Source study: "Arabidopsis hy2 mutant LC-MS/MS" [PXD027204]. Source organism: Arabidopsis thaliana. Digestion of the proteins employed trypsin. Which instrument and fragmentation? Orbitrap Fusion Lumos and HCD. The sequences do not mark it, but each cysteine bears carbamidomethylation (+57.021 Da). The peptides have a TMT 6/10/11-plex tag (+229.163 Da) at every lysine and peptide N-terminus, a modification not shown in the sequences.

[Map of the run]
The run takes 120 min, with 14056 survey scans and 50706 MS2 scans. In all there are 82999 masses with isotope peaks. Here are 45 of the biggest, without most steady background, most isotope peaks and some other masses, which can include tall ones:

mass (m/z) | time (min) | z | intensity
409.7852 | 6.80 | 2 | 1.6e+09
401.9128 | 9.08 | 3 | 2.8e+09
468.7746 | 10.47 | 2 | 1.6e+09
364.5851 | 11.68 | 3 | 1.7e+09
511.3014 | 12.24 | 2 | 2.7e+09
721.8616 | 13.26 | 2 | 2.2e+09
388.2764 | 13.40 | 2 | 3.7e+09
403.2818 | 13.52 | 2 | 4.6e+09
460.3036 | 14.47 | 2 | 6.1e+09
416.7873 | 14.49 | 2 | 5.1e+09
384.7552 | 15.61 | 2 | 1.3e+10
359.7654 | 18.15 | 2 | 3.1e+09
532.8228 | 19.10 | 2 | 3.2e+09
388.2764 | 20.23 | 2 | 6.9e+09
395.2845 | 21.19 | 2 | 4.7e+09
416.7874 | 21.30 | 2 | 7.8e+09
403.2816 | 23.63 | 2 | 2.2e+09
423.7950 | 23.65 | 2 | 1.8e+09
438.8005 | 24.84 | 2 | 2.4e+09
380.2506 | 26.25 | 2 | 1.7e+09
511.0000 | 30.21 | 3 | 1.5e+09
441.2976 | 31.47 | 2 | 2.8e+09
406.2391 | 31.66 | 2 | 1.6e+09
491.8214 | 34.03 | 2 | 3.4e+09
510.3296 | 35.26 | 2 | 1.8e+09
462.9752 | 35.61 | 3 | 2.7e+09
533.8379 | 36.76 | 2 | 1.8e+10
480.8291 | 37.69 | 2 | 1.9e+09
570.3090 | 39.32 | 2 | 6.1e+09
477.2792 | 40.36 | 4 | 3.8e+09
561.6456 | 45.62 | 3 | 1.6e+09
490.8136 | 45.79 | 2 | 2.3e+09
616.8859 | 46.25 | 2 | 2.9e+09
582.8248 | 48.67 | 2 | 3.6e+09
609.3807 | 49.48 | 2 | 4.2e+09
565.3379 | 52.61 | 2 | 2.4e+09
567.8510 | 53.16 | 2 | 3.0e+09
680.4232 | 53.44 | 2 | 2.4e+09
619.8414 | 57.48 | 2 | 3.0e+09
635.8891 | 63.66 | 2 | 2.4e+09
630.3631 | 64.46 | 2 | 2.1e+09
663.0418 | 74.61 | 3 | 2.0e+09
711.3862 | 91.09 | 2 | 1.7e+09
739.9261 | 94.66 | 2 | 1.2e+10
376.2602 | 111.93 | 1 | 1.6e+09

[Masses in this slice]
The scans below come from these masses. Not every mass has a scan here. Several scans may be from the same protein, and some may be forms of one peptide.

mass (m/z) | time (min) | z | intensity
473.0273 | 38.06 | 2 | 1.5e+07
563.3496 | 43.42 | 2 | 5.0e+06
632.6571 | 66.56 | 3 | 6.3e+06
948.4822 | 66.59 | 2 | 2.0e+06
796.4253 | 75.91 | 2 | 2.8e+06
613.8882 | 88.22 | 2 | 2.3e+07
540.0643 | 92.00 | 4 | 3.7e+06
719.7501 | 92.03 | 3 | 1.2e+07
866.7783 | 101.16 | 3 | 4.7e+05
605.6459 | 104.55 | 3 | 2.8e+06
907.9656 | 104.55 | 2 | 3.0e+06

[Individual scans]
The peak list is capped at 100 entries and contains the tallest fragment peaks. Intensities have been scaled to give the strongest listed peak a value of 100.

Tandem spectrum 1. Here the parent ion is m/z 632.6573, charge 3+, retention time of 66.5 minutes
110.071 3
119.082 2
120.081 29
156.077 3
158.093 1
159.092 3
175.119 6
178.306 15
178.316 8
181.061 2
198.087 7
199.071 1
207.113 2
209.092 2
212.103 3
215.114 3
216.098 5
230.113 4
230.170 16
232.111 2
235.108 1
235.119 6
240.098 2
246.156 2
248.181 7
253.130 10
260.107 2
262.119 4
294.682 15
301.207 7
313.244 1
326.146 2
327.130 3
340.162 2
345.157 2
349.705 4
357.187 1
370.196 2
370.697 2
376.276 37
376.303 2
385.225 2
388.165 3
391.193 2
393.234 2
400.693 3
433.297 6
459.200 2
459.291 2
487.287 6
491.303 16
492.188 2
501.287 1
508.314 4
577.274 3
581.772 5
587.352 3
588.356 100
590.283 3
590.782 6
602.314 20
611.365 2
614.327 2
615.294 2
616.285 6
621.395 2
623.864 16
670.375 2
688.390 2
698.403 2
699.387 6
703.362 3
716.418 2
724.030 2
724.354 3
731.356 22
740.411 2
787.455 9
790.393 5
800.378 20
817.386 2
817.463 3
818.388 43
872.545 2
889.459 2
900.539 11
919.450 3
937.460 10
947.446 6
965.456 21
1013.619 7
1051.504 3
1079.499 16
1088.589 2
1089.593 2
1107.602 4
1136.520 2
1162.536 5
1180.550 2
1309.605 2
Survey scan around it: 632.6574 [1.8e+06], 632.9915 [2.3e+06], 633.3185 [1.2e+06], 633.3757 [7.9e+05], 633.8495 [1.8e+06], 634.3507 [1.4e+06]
Identified fragments:
y1 +K 376.276
y2 +D 491.303
y2^2+ 246.156
y3 +P 588.356
y3^2+ 294.682
y4 +Q 716.418
y5 +T 817.463
b1 +A 301.207
b2 +W 487.287
b3 +D 602.314
b4 +E 731.356
b5 +S 818.388
b6 +F 965.456
b7 +N 1079.499
b8 +T 1180.550
y4-18 698.403
y4-17 699.387
y4-18^2+ 349.705
b5-18 800.378
b6-18 947.446
b8-18 1162.536
a2 459.291
a4 703.362
a5 790.393
a6 937.460
a7 1051.504
int(NT-18) 198.087
int(SF-28) 207.113
int(TQ-18) 212.103
int(NT) 216.098
int(TQ) 230.113
int(SF) 235.108
int(FN) 262.119
imm F 120.081
imm W 159.092
whole tag 230.170
What it could be:
  AWDESFNTQPDK [99%]

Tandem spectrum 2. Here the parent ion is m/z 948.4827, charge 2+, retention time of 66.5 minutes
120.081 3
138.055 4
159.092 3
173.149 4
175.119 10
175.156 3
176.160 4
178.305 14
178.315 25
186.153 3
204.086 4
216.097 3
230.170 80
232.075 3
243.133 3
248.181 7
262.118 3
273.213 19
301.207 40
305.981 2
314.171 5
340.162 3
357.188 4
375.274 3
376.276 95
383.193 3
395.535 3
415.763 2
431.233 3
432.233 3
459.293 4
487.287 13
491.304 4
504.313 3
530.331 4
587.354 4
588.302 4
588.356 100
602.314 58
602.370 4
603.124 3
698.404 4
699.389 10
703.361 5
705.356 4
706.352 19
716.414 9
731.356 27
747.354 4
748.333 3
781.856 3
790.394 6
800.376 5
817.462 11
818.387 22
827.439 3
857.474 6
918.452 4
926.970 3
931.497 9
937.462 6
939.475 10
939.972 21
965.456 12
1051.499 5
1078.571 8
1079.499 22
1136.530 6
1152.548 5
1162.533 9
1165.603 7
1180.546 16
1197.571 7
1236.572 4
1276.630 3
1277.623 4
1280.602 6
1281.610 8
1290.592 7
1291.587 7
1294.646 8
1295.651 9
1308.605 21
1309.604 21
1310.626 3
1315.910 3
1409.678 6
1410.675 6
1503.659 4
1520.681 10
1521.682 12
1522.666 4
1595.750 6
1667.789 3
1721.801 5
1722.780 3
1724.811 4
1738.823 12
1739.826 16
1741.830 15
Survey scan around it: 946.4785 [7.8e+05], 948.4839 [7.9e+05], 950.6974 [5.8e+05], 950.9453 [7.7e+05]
The same neutral mass as scan 1, at another charge and at about the same time. Recurring here: that scan's b6, b7, b8, y1, y2, y3, y4 and y5.
Identified fragments:
y1 +K 376.276
y2 +D 491.304
y3 +P 588.356
y4 +Q 716.414
y5 +T 817.462
y6 +N 931.497
y7 +F 1078.571
y8 +S 1165.603
y9 +E 1294.646
y10 +D 1409.678
y11 +W 1595.750
b1 +A 301.207
b2 +W 487.287
b3 +D 602.314
b4 +E 731.356
b5 +S 818.387
b6 +F 965.456
b7 +N 1079.499
b8 +T 1180.546
b9 +Q 1308.605
b11 +PD 1520.681
y4-18 698.404
y4-17 699.389
y9-18 1276.630
y9-17 1277.623
b5-18 800.376
b8-18 1162.533
b9-18 1290.592
b9-17 1291.587
b11-17 1503.659
a1 273.213
a2 459.293
a4 703.361
a5 790.394
a6 937.462
a7 1051.499
a8 1152.548
a9 1280.602
precursor-18^2+ 939.475
precursor-17^2+ 939.972
int(NT) 216.097
int(FN) 262.118
imm F 120.081
imm W 159.092
whole tag 230.170
a9 isotope 1281.610
y9 isotope 1295.651
b9 isotope 1309.604
y10 isotope 1410.675
b11 isotope 1521.682
What it could be:
  AWDESFNTQPDK [99%]

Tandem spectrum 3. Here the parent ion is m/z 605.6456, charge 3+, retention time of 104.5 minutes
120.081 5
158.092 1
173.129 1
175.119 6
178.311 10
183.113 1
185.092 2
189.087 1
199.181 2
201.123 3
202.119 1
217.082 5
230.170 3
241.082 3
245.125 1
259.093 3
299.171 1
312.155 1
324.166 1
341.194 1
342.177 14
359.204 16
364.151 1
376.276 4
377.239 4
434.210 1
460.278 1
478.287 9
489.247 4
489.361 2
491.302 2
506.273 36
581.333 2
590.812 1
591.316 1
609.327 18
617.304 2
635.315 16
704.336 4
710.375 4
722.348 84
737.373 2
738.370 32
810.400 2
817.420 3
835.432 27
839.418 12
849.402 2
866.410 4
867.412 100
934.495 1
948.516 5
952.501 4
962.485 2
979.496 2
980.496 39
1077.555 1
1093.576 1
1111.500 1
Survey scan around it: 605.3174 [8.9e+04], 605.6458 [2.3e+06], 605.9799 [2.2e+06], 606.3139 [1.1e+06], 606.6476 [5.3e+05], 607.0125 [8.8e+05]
Identified fragments:
y1 +R 175.119
y3 +PS 359.204
y4 +F 506.273
y5 +E 635.315
y6 +S 722.348
y7 +I 835.432
y8 +L 948.516
y9 +E 1077.555
b1 +F 377.239
b2 +T 478.287
b3 +M 609.327
b4 +E 738.370
b5 +E 867.412
b6 +L 980.496
b7 +I 1093.576
y1-17 158.092
y2-17 245.125
y3-18 341.194
y3-17 342.177
y4-17 489.247
y5-18 617.304
y6-18 704.336
y7-18 817.420
b2-18 460.278
b3-18 591.316
b5-18 849.402
b6-18 962.485
a3 581.333
a4 710.375
a5 839.418
a6 952.501
int(IS-28) 173.129
int(IS-18) 183.113
int(PS) 185.092
int(SE-28) 189.087
int(IS) 201.123
int(SE) 217.082
int(EE-18) 241.082
int(EE) 259.093
int(SEF) 364.151
imm F 120.081
whole tag 230.170
What it could be:
  FTMEELISEFPSR [99%]

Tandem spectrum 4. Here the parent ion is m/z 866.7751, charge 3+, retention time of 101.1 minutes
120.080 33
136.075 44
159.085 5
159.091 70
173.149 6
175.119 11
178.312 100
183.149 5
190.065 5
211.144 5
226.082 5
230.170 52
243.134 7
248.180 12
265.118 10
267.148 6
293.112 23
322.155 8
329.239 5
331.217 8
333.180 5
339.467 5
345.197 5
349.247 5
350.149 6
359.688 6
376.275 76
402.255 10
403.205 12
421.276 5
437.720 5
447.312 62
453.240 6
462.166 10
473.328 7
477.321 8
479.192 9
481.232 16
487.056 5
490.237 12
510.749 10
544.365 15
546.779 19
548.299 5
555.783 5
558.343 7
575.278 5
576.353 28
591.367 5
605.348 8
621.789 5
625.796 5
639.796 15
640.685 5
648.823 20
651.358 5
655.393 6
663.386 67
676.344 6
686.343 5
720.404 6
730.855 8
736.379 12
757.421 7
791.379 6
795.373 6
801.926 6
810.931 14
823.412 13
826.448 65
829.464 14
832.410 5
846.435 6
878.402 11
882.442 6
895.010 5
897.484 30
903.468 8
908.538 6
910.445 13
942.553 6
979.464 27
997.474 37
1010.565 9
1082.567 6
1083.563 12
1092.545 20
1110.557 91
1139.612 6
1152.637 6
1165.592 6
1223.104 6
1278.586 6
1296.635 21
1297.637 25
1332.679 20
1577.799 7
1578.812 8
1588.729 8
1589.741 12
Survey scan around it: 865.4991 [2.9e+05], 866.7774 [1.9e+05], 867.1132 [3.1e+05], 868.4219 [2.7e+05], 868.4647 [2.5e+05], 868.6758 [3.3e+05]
Identified fragments:
y1 +K 376.275
y2 +A 447.312
y3 +E 576.353
y4 +S 663.386
y5 +Y 826.448
y6 +A 897.484
y7 +L 1010.565
y8 +E 1139.612
b3 +FGN 548.299
b5 +TS 736.379
b6 +S 823.412
b7 +S 910.445
b8 +S 997.474
b9 +L 1110.557
b10 +W 1296.635
b12 +YE 1588.729
y3-18 558.343
b8-18 979.464
b9-18 1092.545
a1 349.247
a9 1082.567
int(EL) 243.134
int(YE-28) 265.118
int(YE) 293.112
int(WY-28) 322.155
int(WY) 350.149
int(WYE) 479.192
imm F 120.080
imm Y 136.075
imm W 159.091
whole tag 230.170
b10 isotope 1297.637
b12 isotope 1589.741
What it could be:
  FGNTSSSSLWYELAYSEAK [99%]

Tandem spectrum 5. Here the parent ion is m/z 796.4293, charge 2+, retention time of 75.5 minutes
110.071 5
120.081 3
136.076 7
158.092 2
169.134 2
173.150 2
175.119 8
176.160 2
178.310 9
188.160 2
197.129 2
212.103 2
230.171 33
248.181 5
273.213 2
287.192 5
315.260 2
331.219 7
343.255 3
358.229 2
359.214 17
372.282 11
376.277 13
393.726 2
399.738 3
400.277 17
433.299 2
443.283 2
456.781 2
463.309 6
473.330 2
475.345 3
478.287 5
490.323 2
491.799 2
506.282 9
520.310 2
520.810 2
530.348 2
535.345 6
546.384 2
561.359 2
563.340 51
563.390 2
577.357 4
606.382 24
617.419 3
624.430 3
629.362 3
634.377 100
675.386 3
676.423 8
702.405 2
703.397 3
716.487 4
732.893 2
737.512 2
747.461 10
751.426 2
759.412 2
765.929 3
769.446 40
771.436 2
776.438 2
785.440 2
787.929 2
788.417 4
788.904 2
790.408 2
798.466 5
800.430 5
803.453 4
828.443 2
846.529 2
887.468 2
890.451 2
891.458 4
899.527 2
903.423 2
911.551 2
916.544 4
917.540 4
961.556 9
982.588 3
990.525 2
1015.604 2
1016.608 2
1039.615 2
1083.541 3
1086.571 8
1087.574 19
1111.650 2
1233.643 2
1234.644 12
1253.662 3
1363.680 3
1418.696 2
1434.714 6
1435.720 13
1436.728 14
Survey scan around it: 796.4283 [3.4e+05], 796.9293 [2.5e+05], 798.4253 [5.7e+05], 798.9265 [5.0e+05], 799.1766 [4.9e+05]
Identified fragments:
y1 +R 175.119
y8 890.451
y10 +PV 1086.571
y11 +F 1233.643
b1 +E 359.214
b2 +F 506.282
b4 +PV 702.405
b5 +T 803.453
b6 +L 916.544
b7 +V 1015.604
y1-17 158.092
b5-18 785.440
a1 331.219
a2 478.287
imm F 120.081
whole tag 230.171
b6 isotope 917.540
b7 isotope 1016.608
What it could be:
  EFPVTLVCAGNR [90%]

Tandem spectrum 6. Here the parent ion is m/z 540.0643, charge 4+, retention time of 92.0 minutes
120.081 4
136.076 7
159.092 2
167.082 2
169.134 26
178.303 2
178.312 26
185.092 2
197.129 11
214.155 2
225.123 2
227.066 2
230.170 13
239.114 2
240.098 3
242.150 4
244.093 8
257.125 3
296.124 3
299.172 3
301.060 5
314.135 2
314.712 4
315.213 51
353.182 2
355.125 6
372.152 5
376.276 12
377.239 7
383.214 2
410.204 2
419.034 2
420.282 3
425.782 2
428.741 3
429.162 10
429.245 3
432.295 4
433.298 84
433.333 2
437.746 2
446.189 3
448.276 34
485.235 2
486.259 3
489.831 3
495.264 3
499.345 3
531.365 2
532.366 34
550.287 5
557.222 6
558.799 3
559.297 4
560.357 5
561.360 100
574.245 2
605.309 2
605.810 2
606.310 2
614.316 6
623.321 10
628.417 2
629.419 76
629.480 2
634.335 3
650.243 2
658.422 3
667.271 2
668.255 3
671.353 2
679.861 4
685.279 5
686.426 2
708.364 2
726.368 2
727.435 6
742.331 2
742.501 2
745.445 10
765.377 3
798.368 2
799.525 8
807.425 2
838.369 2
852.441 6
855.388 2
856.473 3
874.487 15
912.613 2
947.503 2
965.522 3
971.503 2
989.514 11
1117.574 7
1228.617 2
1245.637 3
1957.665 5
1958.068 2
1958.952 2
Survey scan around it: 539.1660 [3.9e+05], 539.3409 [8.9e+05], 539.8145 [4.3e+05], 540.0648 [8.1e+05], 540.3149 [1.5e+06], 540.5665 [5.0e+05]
Identified fragments:
y1 +K 376.276
y2 +G 433.298
y3 +V 532.366
y4 +P 629.419
y4^2+ 315.213
y5 +L 742.501
y6 +G 799.525
y7 +L 912.613
b1 +F 377.239
b2 +A 448.276
b3 +L 561.360
b5 +PS 745.445
b6 +E 874.487
b7 +D 989.514
b8 +Q 1117.574
b9 +Q 1245.637
b5-18 727.435
b6-18 856.473
b7-18 971.503
b9-17 1228.617
a2 420.282
int(PS-18) 167.082
int(PV-28) 169.134
int(PS) 185.092
int(PV) 197.129
int(QL-28) 214.155
int(QL) 242.150
int(DQ) 244.093
int(QQ) 257.125
int(PSE-18) 296.124
int(QLG) 299.172
int(PSE) 314.135
int(DQQ) 372.152
int(PSED) 429.162
int(DQQL) 485.235
int(PSEDQ) 557.222
int(PSEDQQ) 685.279
imm F 120.081
whole tag 230.170
What it could be:
  FALPSEDQQLGLPVGK [99%]

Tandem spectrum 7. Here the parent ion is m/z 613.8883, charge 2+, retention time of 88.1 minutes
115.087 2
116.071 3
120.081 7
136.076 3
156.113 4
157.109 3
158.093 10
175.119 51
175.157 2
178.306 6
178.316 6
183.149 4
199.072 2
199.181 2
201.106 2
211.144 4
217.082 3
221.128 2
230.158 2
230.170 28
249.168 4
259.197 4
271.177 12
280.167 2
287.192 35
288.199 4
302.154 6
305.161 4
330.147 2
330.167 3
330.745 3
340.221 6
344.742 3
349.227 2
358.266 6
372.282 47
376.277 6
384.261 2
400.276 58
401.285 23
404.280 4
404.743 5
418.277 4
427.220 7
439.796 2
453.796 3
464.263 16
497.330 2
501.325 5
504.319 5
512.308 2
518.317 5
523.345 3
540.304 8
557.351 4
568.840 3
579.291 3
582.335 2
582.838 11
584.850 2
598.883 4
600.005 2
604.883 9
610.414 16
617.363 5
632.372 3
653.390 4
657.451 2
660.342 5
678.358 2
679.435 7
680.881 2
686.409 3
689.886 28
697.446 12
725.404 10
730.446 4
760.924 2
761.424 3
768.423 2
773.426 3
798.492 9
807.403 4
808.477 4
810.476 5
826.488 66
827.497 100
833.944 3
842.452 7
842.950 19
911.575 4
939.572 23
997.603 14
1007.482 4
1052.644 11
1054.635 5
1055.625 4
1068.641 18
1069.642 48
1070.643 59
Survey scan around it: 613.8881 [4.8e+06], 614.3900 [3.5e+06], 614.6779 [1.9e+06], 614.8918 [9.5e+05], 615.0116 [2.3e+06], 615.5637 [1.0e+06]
Identified fragments:
y1 +R 175.119
y3 +IL 401.285
y5 +SE 617.363
y6 +L 730.446
y7 +P 827.497
b1 +G 287.192
b2 +I 400.276
b3 +P 497.330
b4 +L 610.414
b5 +S 697.446
b6 +E 826.488
b7 +I 939.572
y1-18 157.109
y1-17 158.093
y2-17 271.177
y3-17 384.261
y7-17 810.476
b5-18 679.435
b6-18 808.477
a1 259.197
a2 372.282
a6 798.492
a7 911.575
precursor-18^2+ 604.883
int(IP-28) 183.149
int(SE-18) 199.072
int(IP) 211.144
int(SE) 217.082
int(LSE) 330.167
int(PLSE) 427.220
int(PLSEI) 540.304
int(PLSEIL) 653.390
whole tag 230.170
What it could be:
  GIPLSEILR [99%]

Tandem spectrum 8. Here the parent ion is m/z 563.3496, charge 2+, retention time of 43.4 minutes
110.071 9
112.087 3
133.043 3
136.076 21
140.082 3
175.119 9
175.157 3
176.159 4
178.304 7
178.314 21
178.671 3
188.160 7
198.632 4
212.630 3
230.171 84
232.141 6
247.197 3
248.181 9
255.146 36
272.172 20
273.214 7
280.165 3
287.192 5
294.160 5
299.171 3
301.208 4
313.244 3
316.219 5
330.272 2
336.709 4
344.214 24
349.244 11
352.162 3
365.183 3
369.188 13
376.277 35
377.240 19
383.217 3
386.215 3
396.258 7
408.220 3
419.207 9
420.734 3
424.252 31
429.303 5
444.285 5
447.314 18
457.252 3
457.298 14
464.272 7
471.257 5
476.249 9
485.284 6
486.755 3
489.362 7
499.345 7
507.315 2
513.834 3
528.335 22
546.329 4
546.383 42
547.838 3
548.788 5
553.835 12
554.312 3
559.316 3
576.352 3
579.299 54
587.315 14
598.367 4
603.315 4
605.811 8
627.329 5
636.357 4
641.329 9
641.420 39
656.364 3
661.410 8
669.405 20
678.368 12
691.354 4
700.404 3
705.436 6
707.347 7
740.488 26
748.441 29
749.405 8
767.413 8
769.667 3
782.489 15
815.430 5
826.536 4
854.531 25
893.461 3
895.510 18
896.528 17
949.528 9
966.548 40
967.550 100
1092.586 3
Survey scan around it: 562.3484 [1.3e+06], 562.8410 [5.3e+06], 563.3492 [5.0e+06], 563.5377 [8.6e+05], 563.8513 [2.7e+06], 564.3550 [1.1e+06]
Identified fragments:
y1 +R 175.119
y2 +P 272.172
y3 +N 386.215
y4 +V 485.284
y5 +L 598.367
y6 +A 669.405
y7 +I 782.489
b1 +N 344.214
b2 +I 457.298
b3 +A 528.335
b4 +L 641.420
b5 +V 740.488
b6 +N 854.531
y2-17 255.146
y3-17 369.188
a1 316.219
a2 429.303
a6 826.536
imm R-17 112.087
whole tag 230.171
What it could be:
  NIALVNPR [60%]
  NLALVNPR [40%]
The sequence fits with Ile and with Leu.

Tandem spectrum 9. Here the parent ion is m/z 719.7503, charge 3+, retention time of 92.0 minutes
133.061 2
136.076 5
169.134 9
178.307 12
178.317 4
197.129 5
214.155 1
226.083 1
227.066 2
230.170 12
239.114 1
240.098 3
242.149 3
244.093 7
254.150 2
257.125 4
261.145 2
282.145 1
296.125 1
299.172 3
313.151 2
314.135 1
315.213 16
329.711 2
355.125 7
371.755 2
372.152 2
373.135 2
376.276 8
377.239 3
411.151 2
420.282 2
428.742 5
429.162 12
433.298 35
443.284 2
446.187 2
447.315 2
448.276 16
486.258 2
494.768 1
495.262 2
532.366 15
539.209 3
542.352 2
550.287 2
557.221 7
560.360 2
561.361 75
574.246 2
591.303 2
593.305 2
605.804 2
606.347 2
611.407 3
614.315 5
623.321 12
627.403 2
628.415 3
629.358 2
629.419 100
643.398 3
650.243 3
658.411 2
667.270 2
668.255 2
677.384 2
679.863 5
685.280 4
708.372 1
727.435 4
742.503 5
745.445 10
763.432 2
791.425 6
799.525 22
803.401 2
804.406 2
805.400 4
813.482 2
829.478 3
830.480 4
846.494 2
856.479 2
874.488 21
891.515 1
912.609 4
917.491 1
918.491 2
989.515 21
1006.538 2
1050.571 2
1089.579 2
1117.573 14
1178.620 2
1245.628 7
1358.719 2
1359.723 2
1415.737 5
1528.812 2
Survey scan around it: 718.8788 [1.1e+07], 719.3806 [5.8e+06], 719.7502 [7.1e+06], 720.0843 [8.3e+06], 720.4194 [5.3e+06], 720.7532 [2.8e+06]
Same neutral mass as scan 6, in a different charge state and at about the same time. Shared peaks include that scan's y1, y2, y3, y4, y4^2+, y5, y6 and y7.
Identified fragments:
y1 +K 376.276
y2 +G 433.298
y3 +V 532.366
y4 +P 629.419
y4^2+ 315.213
y5 +L 742.503
y5^2+ 371.755
y6 +G 799.525
y7 +L 912.609
b1 +F 377.239
b2 +A 448.276
b3 +L 561.361
b4 +P 658.411
b5 +S 745.445
b6 +E 874.488
b7 +D 989.515
b8 +Q 1117.573
b9 +Q 1245.628
b10 +L 1358.719
b11 +G 1415.737
b12 +L 1528.812
y4-18 611.407
b5-18 727.435
b6-18 856.479
a2 420.282
a6 846.494
a8 1089.579
int(PV-28) 169.134
int(PV) 197.129
int(QL-28) 214.155
int(QL) 242.149
int(DQ) 244.093
int(PVG) 254.150
int(QQ) 257.125
int(PSE-18) 296.125
int(QLG) 299.172
int(PSE) 314.135
int(EDQ-18) 355.125
int(DQQ) 372.152
int(EDQ) 373.135
int(PSED) 429.162
int(PSEDQ) 557.221
int(PSEDQQ) 685.280
whole tag 230.170
b10 isotope 1359.723
What it could be:
  FALPSEDQQLGLPVGK [99%]

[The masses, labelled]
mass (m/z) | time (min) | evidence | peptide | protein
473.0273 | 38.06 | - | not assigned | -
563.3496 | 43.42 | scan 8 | NIALVNPR (I or L uncertain) | NIA1 (or a close relative)
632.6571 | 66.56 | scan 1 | AWDESFNTQPDK | NIA1
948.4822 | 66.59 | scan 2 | AWDESFNTQPDK | NIA1
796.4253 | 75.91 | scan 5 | EFPVTLVCAGNR | NIA1
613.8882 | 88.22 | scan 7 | GIPLSEILR | NIA1
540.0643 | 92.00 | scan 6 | FALPSEDQQLGLPVGK | NIA1
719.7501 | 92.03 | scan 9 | FALPSEDQQLGLPVGK | NIA1
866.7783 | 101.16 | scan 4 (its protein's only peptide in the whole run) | FGNTSSSSLWYELAYSEAK | KCS11 (or a close relative) (rests on one peptide)
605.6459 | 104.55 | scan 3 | FTMEELISEFPSR | NIA1
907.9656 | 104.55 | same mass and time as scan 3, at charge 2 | FTMEELISEFPSR | NIA1

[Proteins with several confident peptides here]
- Scans 1, 2, 3, 5, 6, 7, 8 and 9: 6 peptides of Nitrate reductase [NADH] 1 (NIA1, P11832). These scans cover residues 177-201, 228-236, 459-470, 653-660 and 682-697 of its 917 residues. 1 of the peptides could also come from a close relative.